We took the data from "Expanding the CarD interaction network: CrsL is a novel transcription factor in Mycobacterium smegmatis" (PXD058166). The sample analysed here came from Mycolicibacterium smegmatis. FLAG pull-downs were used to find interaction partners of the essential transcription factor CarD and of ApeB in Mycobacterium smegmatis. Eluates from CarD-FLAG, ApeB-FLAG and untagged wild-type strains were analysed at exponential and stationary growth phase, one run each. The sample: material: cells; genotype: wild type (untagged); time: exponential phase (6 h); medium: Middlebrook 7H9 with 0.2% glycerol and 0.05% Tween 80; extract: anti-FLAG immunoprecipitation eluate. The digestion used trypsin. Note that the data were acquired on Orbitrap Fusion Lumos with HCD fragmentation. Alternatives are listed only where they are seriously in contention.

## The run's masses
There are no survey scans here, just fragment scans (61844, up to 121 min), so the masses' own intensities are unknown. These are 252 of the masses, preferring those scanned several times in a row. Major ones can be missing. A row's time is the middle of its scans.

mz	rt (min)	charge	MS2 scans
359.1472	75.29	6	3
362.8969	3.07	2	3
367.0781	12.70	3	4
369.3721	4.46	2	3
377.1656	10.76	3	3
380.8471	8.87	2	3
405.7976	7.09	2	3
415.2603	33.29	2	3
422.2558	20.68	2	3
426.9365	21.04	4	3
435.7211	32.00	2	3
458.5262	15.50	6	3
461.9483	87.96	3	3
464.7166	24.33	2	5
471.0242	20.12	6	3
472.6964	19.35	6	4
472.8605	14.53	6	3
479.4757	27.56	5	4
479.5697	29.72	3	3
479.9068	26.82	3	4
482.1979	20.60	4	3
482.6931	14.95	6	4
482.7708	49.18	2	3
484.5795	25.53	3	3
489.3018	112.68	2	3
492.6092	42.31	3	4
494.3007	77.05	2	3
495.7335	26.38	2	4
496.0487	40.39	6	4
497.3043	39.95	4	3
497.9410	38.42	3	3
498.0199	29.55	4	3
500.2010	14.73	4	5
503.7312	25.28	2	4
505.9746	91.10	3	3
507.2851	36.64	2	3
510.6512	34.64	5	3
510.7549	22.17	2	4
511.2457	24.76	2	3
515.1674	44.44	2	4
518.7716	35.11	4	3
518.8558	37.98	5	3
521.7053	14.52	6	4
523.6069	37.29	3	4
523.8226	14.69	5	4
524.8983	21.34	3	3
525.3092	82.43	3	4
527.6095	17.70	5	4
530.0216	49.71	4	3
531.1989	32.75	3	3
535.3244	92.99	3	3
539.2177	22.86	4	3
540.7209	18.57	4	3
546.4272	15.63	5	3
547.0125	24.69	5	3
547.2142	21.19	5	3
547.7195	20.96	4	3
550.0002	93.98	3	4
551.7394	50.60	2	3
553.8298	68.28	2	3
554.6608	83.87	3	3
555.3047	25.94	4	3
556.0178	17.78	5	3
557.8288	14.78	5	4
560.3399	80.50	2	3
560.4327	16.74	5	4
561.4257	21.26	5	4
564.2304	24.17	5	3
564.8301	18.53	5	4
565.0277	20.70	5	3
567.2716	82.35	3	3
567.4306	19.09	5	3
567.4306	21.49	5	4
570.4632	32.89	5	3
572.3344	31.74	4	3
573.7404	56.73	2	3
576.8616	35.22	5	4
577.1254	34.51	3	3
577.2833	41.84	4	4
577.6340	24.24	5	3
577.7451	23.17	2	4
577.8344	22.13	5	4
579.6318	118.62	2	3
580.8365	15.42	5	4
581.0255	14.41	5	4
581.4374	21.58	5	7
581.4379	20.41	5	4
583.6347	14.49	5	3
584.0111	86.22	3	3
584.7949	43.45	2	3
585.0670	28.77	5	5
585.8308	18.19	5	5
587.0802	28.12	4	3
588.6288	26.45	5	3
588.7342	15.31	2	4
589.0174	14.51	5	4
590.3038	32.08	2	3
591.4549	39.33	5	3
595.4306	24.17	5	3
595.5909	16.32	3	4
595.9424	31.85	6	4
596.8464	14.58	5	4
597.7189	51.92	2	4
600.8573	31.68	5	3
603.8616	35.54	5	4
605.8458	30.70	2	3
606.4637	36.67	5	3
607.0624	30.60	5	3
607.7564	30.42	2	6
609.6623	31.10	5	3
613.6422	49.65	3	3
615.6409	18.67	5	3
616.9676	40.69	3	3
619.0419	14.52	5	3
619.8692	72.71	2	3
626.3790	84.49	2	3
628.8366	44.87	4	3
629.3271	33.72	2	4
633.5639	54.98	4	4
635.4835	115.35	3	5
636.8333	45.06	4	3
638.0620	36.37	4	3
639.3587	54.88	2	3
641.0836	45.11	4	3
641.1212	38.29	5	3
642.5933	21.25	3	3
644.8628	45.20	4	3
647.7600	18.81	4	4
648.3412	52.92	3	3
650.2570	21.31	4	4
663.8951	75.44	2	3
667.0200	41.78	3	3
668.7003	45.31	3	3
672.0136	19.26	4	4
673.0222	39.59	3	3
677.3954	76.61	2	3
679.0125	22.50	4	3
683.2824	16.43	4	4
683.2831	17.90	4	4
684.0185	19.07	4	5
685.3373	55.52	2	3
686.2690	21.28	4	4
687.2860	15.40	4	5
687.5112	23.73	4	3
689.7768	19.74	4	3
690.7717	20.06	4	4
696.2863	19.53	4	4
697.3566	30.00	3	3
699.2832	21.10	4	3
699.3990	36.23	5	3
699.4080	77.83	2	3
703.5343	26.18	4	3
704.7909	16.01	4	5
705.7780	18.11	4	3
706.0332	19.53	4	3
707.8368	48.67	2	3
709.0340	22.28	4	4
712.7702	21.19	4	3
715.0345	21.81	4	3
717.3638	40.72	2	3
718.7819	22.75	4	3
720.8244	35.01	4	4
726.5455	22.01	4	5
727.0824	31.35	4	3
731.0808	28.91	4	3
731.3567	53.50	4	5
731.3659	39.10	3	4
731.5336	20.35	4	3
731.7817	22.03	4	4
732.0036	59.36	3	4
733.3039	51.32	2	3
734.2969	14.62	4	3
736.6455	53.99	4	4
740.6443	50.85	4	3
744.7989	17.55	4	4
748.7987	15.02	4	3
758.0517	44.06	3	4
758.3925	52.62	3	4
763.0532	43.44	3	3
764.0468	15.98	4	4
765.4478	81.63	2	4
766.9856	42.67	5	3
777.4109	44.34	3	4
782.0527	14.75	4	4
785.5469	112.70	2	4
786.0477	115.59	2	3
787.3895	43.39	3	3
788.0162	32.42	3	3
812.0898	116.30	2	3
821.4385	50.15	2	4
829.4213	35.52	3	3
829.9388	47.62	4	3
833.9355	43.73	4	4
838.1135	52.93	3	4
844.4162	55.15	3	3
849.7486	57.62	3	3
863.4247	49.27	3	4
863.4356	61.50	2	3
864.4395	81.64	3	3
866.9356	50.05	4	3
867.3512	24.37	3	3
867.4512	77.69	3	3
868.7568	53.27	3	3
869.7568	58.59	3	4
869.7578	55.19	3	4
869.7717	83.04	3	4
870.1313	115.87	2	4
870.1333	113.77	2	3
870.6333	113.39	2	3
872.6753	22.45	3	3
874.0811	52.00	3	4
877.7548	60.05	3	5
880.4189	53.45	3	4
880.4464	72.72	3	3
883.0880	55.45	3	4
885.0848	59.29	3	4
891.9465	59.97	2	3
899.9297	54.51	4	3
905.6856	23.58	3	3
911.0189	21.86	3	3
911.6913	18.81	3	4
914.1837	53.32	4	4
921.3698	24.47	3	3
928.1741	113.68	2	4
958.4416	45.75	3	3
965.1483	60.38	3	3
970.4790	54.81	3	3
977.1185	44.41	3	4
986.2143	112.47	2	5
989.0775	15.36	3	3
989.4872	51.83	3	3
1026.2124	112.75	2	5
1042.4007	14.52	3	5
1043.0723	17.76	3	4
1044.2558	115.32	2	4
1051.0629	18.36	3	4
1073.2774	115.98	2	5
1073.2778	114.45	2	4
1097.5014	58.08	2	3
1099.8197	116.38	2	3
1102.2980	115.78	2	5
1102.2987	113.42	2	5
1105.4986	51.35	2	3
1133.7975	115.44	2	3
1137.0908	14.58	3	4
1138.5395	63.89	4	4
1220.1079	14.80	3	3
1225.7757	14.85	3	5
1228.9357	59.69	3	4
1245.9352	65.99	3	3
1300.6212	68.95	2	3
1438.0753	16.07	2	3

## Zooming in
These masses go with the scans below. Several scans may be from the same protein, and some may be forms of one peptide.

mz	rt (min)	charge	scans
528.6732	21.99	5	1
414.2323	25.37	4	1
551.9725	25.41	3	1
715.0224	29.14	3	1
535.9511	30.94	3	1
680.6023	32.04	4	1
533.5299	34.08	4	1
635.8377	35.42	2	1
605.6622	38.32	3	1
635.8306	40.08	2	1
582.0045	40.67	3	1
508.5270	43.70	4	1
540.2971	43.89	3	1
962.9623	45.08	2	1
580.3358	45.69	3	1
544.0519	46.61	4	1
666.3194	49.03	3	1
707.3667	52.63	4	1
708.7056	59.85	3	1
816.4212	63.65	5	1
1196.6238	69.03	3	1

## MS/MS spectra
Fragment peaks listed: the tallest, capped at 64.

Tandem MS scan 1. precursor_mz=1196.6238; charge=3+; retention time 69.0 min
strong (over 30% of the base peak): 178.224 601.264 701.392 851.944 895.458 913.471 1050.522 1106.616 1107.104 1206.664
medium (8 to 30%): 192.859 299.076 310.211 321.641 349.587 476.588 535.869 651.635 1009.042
Assignments: 913.471 y9 | 851.944 y17(2+) | 1206.664 y24(2+) | 895.458 y18(2+) | 601.264 b6-18 | 701.392 y7 | 1050.522 y10 | 310.211 internal-LPV
Putative peptide: DMATTVMGQQISLPVIISPTGVQAVHPDGEVAVAR 60%

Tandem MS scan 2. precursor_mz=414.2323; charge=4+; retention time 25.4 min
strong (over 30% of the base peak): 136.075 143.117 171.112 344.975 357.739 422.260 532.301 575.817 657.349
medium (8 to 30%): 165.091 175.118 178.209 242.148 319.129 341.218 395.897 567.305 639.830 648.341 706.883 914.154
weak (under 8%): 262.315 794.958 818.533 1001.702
Assignments: 657.349 y11(2+) | 575.817 y10(2+) | 136.075 imm(Y) | 143.117 a2 | 532.301 y9(2+) | 422.260 y7(2+) | 357.739 y6(2+) | 171.112 b2 | 242.148 b3 | 706.883 y12(2+) | 175.118 y1 | 567.305 y10-17(2+) | 341.218 b4
Putative peptide: VAAVYSGYEALKARR 99%

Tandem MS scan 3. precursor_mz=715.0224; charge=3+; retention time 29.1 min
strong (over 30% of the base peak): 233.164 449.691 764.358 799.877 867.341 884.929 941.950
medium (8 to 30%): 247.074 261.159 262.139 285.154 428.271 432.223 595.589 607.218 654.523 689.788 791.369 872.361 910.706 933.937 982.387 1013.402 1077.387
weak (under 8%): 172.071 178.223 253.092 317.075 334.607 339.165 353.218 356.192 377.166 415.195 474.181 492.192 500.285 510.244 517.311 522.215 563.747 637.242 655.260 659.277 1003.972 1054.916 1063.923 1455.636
Assignments: 941.950 y18(2+) | 764.358 y14(2+) | 799.877 y15(2+) | 233.164 a2 | 884.929 y17(2+) | 261.159 b2 | 285.154 internal-LNG | 428.271 y3 | 791.369 y15-17(2+) | 432.223 b4 | 415.195 b4-17 | 356.192 internal-NGIA | 172.071 internal-NG
Putative peptide: FLNGIAPQTENSSSGPDRPR 90%

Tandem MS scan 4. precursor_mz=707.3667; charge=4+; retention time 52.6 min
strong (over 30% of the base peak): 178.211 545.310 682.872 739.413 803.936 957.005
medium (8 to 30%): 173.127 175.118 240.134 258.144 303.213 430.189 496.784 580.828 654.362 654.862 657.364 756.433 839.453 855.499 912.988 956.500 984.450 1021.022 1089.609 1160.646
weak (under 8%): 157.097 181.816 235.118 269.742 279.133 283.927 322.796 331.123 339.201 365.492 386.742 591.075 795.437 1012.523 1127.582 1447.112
Assignments: 682.872 y13(2+) | 739.413 y14(2+) | 545.310 y10(2+) | 957.005 y18(2+) 13C | 803.936 y15(2+) | 839.453 y16(2+) | 756.433 y7 | 1089.609 y10 | 657.364 y6 | 1021.022 y19(2+) | 855.499 y8 | 654.862 y12(2+) 13C | 258.144 b3 | 303.213 y2 | 240.134 b3-18 | 956.500 y18(2+) | 654.362 y12(2+) | 912.988 y17(2+) | 984.450 b10-18 | 175.118 y1 | 580.828 y11(2+) | 496.784 y9(2+) | 1160.646 y11 | 430.189 internal-VTDN | 235.118 internal-PH | 339.201 b4-18 | 331.123 internal-TDN | 157.097 b2 | 1127.582 y21(2+)
Putative peptide: GVTVTDNVESFAELGFAPHVVGAPEKR 99%

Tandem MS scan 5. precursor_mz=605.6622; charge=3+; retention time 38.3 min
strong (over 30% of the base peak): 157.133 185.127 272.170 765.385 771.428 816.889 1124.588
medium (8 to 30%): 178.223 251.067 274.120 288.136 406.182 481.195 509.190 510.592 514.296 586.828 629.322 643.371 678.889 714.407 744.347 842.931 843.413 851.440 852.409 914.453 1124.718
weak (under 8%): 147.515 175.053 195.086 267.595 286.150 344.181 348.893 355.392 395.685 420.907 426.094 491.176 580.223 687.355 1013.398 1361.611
Assignments: 771.428 y14(2+) | 678.889 y12(2+) | 714.407 y13(2+) | 851.440 y15(2+) | 643.371 y11(2+) | 586.828 y10(2+) | 842.931 y15-17(2+) | 274.120 b2
Putative peptide: IC[Carbamidomethyl]NAALSTPQAIMLRR 90%

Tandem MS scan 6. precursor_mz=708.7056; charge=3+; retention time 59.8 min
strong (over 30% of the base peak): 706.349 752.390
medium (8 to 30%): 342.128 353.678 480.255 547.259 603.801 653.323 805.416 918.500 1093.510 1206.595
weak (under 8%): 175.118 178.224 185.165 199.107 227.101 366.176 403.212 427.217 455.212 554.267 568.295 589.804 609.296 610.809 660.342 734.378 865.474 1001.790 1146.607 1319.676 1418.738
Assignments: 706.349 y6 | 752.390 b7 | 342.128 internal-PED | 1093.510 b10 | 805.416 y7 | 353.678 y6(2+) | 918.500 y8 | 547.259 b10(2+) | 480.255 y4 | 603.801 b11(2+) | 1206.595 b11 | 653.323 b6 | 609.296 y5 | 734.378 b7-18 | 1319.676 b12 | 455.212 internal-PEDI | 568.295 internal-PEDIL | 660.342 b12(2+) | 227.101 internal-PE | 199.107 internal-PE-28 | 403.212 y7(2+) | 175.118 y1 | 1418.738 b13 | 366.176 internal-IHD | 1146.607 y10
Putative peptide: SSIHDLVPEDILVPEGFTR 99%

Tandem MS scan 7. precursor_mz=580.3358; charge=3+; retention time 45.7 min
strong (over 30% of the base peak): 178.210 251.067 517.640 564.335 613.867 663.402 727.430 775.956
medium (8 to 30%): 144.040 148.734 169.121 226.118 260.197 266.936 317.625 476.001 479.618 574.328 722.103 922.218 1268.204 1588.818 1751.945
Assignments: 663.402 y13(2+) | 517.640 y15(3+) | 775.956 y15(2+) | 613.867 y12(2+) | 727.430 y14(2+) | 564.335 y11(2+) | 226.118 internal-PQ | 574.328 p-18(3+)
Putative peptide: STPQVVSLANRVIAGAR 90%

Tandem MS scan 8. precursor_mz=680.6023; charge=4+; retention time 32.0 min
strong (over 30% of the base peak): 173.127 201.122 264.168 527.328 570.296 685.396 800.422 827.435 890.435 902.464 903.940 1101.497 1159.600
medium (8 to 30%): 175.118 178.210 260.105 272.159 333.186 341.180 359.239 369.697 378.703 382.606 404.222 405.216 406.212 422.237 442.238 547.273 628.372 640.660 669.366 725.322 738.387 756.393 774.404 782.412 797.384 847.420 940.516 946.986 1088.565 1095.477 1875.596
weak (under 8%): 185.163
Assignments: 527.328 y5 | 800.422 y8 | 827.435 b9 | 903.940 b19(2+) | 890.435 y18(2+) | 685.396 y7 | 570.296 b6 | 264.168 y5(2+) | 173.127 internal-IS-28 | 201.122 internal-IS | 669.366 b7 | 369.697 b8-18(2+) | 405.216 b9-18(2+) | 738.387 b8-18 | 946.986 y19(2+) | 756.393 b8 | 940.516 b10 | 782.412 y8-18 | 442.238 b4 | 640.660 b20(3+) | 175.118 y1 | 272.159 internal-SAI | 341.180 internal-TPAA | 797.384 y16(2+) | 628.372 y6 | 378.703 b8(2+) | 359.239 y3
Putative peptide: RAVDAGVSAISVSNHGGNNLDGTPAAIR 99%

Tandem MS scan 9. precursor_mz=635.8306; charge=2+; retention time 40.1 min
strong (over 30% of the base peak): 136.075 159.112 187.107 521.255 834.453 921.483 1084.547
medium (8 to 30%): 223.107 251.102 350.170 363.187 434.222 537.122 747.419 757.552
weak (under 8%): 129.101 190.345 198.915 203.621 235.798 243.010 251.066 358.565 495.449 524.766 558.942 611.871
Assignments: 159.112 a2 | 136.075 imm(Y) | 921.483 y9 | 187.107 b2 | 1084.547 y10 | 521.255 y5 | 834.453 y8 | 747.419 y7 | 434.222 y4 | 251.102 internal-YS | 223.107 internal-YS-28 | 350.170 b3 | 363.187 y3 | 129.101 y1-18
Putative peptide: SVYSSLISASEK 99%

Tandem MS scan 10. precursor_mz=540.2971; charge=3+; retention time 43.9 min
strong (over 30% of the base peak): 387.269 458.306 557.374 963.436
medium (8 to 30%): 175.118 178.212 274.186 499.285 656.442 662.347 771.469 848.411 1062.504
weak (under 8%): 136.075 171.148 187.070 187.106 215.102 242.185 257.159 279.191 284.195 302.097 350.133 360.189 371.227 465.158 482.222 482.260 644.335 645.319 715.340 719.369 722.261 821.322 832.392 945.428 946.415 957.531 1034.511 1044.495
Assignments: 458.306 y4 | 557.374 y5 | 963.436 b8 | 387.269 y3 | 1062.504 b9 | 771.469 y7 | 175.118 y1 | 656.442 y6 | 274.186 y2 | 848.411 b7 | 662.347 b5 | 499.285 b4 | 136.075 imm(Y) | 465.158 internal-YGED | 187.070 internal-GE | 302.097 internal-GED | 187.106 internal-DV-28 | 371.227 b3 | 279.191 y5(2+) | 257.159 y2-17 | 719.369 b6 | 482.260 b4-17 | 482.222 b8(2+) | 350.133 internal-YGE | 945.428 b8-18 | 645.319 b5-17 | 284.195 internal-VAL | 242.185 b2 | 946.415 b8-17 | 1044.495 b9-18 | 957.531 y9 | 215.102 internal-DV | 360.189 b6(2+) | 1034.511 a9 | 644.335 b5-18
Putative peptide: KLEQYGEDVVALVR 99%

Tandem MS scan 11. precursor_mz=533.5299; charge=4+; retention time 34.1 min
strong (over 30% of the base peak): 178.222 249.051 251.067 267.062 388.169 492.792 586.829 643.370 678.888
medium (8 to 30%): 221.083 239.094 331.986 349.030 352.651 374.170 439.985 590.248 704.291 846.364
Relative to scan 5, the neutral mass is about 316.13 Da heavier. The peaks in common include scan 5's y10(2+), y11(2+) and y12(2+). Moved by the same mass: scan 5's b2 to 590.248 (b4 here).
Assignments: 643.370 y11(2+) | 586.829 y10(2+) | 678.888 y12(2+) | 492.792 y8(2+) | 388.169 b6(2+) | 846.364 b7 | 704.291 b5 | 352.651 b5(2+) | 590.248 b4
Putative peptide: C[Carbamidomethyl]RIC[Carbamidomethyl]NAALSTPQAIMLRR 90%

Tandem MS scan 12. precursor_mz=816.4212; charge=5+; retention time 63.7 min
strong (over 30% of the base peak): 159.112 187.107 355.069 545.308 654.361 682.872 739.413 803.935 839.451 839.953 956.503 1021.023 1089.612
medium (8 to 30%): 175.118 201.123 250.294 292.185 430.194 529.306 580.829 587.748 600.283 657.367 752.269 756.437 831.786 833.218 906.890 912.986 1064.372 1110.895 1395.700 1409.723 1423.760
Compared with scan 4, the neutral mass is about 1251.63 Da heavier. The peaks in common include scan 4's y12(2+), y13(2+), y14(2+), y15(2+), y16(2+), y17(2+), y18(2+) and y19(2+).
Assignments: 682.872 y13(2+) | 159.112 a2 | 1021.023 y19(2+) | 956.503 y18(2+) | 739.413 y14(2+) | 839.953 y16(2+) 13C | 1089.612 y10 | 545.308 y10(2+) | 839.451 y16(2+) | 187.107 b2 | 654.361 y12(2+) | 803.935 y15(2+) | 912.986 y17(2+) | 657.367 y6 | 580.829 y11(2+) | 756.437 y7 | 175.118 y1 | 430.194 internal-VTDN | 529.306 y4 | 201.123 internal-SL
Putative peptide: SVYSSLISASEKGVTVTDNVESFAELGFAPHVVGAPEKR 90%

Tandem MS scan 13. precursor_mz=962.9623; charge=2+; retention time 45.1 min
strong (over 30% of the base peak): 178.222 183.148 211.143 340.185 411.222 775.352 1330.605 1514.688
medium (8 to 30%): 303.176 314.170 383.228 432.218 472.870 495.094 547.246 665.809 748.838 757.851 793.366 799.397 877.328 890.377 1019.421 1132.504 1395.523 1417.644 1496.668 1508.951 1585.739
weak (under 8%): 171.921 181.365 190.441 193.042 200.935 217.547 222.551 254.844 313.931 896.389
Assignments: 1514.688 y13 | 411.222 b4 | 340.185 b3 | 211.143 b2 | 183.148 a2 | 1330.605 y11 | 775.352 y6 | 665.809 y11(2+) | 793.366 y14(2+) | 1417.644 y12 | 547.246 y4 | 1019.421 y8 | 432.218 y3 | 757.851 y13(2+) | 1585.739 y14 | 314.170 internal-LEA | 1132.504 y9 | 383.228 a4 | 890.377 y7 | 303.176 y2 | 748.838 y13-18(2+) | 1496.668 y13-18
Putative peptide: PLEAPSPTLEDLDDEQR 99%

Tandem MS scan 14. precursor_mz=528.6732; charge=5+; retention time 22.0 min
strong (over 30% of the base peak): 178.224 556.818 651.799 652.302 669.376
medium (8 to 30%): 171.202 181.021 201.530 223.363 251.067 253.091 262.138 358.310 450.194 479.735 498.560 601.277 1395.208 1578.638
Assignments: 556.818 b10(2+) | 669.376 b12(2+) | 652.302 y12(2+) 13C | 651.799 y12(2+) | 262.138 y7(3+) | 601.277 y11(2+) | 479.735 y9(2+)
Putative peptide: RPSRFLNGIAPQTENSSSGPDRPR 60%

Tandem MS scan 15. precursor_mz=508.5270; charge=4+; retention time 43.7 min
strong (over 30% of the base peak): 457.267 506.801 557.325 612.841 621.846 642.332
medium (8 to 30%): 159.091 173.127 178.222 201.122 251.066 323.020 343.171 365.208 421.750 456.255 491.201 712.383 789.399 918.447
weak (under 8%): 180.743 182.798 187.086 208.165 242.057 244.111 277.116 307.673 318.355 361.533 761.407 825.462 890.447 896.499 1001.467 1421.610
Assignments: 457.267 y8(2+) | 557.325 y10(2+) | 621.846 y11(2+) | 642.332 b5 | 506.801 y9(2+) | 612.841 y11-18(2+) | 789.399 b6 | 456.255 b4 | 159.091 imm(W) | 365.208 y6(2+) | 421.750 y7(2+) | 343.171 b3 | 712.383 y6-17 | 918.447 b7 | 201.122 internal-TV | 173.127 internal-TV-28 | 761.407 a6 | 896.499 y8-17 | 277.116 internal-FE | 890.447 a7 | 825.462 y7-17
Putative peptide: ARDIWFETVAIAQQRAR 99%

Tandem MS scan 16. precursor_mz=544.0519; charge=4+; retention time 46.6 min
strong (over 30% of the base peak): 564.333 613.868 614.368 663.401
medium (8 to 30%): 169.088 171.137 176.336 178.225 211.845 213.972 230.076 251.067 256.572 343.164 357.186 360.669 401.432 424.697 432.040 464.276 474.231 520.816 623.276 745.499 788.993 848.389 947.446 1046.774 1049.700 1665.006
Compared with scan 7, this peptide measures about 434.19 Da heavier. The peaks in common include scan 7's y11(2+), y12(2+) and y13(2+).
Assignments: 564.333 y11(2+) | 663.401 y13(2+) | 614.368 y12(2+) 13C | 613.868 y12(2+) | 848.389 b7 | 424.697 b7(2+) | 464.276 y9(2+) | 623.276 b5 | 947.446 b8 | 520.816 y10(2+) | 474.231 b8(2+) | 357.186 y4-17 | 360.669 b6(2+)
Putative peptide: DYRSTPQVVSLANRVIAGAR 90%

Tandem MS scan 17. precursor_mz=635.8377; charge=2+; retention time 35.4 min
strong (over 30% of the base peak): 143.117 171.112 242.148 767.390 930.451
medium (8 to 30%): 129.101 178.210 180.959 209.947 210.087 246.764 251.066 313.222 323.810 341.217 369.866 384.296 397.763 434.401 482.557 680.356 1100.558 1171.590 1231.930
Relative to scan 2, the neutral mass is about 383.24 Da lighter. The peaks in common include that scan's b2, b3 and b4.
Assignments: 242.148 b3 | 930.451 y8 | 171.112 b2 | 143.117 a2 | 767.390 y7 | 1100.558 y10 | 313.222 y3-18 | 341.217 b4 | 129.101 y1-18 | 1171.590 y11 | 680.356 y6
Putative peptide: VAAVYSGYEALK 99%

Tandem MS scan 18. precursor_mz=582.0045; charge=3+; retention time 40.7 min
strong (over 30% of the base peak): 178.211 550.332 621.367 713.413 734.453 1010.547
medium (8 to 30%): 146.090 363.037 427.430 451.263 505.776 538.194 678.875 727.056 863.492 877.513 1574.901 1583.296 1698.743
Assignments: 621.367 y5 | 1010.547 b10 | 734.453 y6 | 550.332 y4 | 713.413 b7 | 451.263 y3 | 505.776 b10(2+) | 863.492 y7
Putative peptide: LIEKGTAPAEIAVLYR 90%

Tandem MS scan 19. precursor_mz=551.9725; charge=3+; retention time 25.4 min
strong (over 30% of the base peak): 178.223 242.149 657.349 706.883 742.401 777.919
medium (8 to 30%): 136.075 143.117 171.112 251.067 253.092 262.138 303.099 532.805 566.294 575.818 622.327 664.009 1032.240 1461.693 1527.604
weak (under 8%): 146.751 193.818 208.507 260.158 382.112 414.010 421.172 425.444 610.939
The same neutral mass as scan 2, in a different charge state and at about the same time. Shared peaks include scan 2's b2, b3, y10(2+), y11(2+) and y12(2+).
Assignments: 742.401 y13(2+) | 657.349 y11(2+) | 777.919 y14(2+) | 242.149 b3 | 706.883 y12(2+) | 171.112 b2 | 143.117 a2 | 575.818 y10(2+) | 136.075 imm(Y) | 421.172 internal-GYEA
Putative peptide: VAAVYSGYEALKARR 90%

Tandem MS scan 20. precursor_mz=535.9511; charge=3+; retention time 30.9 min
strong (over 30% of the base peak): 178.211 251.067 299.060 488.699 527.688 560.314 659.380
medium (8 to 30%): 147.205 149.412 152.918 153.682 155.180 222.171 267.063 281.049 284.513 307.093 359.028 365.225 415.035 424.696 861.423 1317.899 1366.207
Assignments: 560.314 y5 | 659.380 y6 | 424.696 b7(2+)
Putative peptide: DYRSTPQVVSLANR 60%

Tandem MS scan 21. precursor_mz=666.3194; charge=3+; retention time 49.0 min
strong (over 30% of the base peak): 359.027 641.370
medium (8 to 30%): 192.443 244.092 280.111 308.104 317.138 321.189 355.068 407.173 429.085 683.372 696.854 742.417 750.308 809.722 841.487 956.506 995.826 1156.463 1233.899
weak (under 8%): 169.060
Assignments: 641.370 y5 | 742.417 y6 | 407.173 b3 | 956.506 y8 | 750.308 b6 | 280.111 a2 | 308.104 b2 | 841.487 y7 | 244.092 internal-QD | 321.189 y5(2+) | 1156.463 b9
Putative peptide: C[Carbamidomethyl]FVVDEYQDVTPLQQR 90%

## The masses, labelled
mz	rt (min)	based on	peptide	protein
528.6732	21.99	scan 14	RPSRFLNGIAPQTENSSSGPDRPR (uncertain)	ATP-dependent DNA helicase UvrD2 (A0QTT0), if the peptide is right
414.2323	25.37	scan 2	VAAVYSGYEALKARR	ATP-dependent DNA helicase UvrD2 (A0QTT0)
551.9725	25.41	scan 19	VAAVYSGYEALKARR	ATP-dependent DNA helicase UvrD2 (A0QTT0)
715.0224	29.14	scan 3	FLNGIAPQTENSSSGPDRPR	ATP-dependent DNA helicase UvrD2 (A0QTT0)
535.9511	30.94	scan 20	DYRSTPQVVSLANR (uncertain)	ATP-dependent DNA helicase UvrD2 (A0QTT0), if the peptide is right
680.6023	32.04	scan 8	RAVDAGVSAISVSNHGGNNLDGTPAAIR	mftD
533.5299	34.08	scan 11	C[Carbamidomethyl]RIC[Carbamidomethyl]NAALSTPQAIMLRR	ATP-dependent DNA helicase UvrD2 (A0QTT0)
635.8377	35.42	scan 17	VAAVYSGYEALK	ATP-dependent DNA helicase UvrD2 (A0QTT0)
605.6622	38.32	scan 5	IC[Carbamidomethyl]NAALSTPQAIMLRR	ATP-dependent DNA helicase UvrD2 (A0QTT0)
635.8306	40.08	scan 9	SVYSSLISASEK	mftD
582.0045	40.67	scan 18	LIEKGTAPAEIAVLYR	ATP-dependent DNA helicase UvrD2 (A0QTT0)
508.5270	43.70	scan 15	ARDIWFETVAIAQQRAR	mftD
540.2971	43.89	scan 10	KLEQYGEDVVALVR	ATP-dependent DNA helicase UvrD2 (A0QTT0)
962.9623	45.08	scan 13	PLEAPSPTLEDLDDEQR	ATP-dependent DNA helicase UvrD2 (A0QTT0)
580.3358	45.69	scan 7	STPQVVSLANRVIAGAR	ATP-dependent DNA helicase UvrD2 (A0QTT0)
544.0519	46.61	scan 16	DYRSTPQVVSLANRVIAGAR	ATP-dependent DNA helicase UvrD2 (A0QTT0)
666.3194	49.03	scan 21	C[Carbamidomethyl]FVVDEYQDVTPLQQR	ATP-dependent DNA helicase UvrD2 (A0QTT0)
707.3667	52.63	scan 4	GVTVTDNVESFAELGFAPHVVGAPEKR	mftD
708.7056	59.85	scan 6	SSIHDLVPEDILVPEGFTR	mftD
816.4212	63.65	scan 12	SVYSSLISASEKGVTVTDNVESFAELGFAPHVVGAPEKR	mftD
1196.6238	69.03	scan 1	DMATTVMGQQISLPVIISPTGVQAVHPDGEVAVAR (uncertain)	mftD, if the peptide is right

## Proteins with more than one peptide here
- Scans 2, 3, 5, 7, 10, 11, 13, 16, 17, 18, 19 and 21: 11 peptides of ATP-dependent DNA helicase UvrD2 (MSMEG_1952, A0QTT0). These scans cover residues 12-28, 191-205, 240-255, 306-325, 367-382, 586-605, 614-631 and 695-708 of its 716 residues. Scans 14 and 20 may belong here too.
- Scans 4, 6, 8, 9, 12 and 15: 6 peptides of Pre-mycofactocin synthase (mftD, A0QSB9). These scans cover residues 4-20, 26-64, 267-294 and 371-389 of its 399 residues. Scan 1 may belong here too.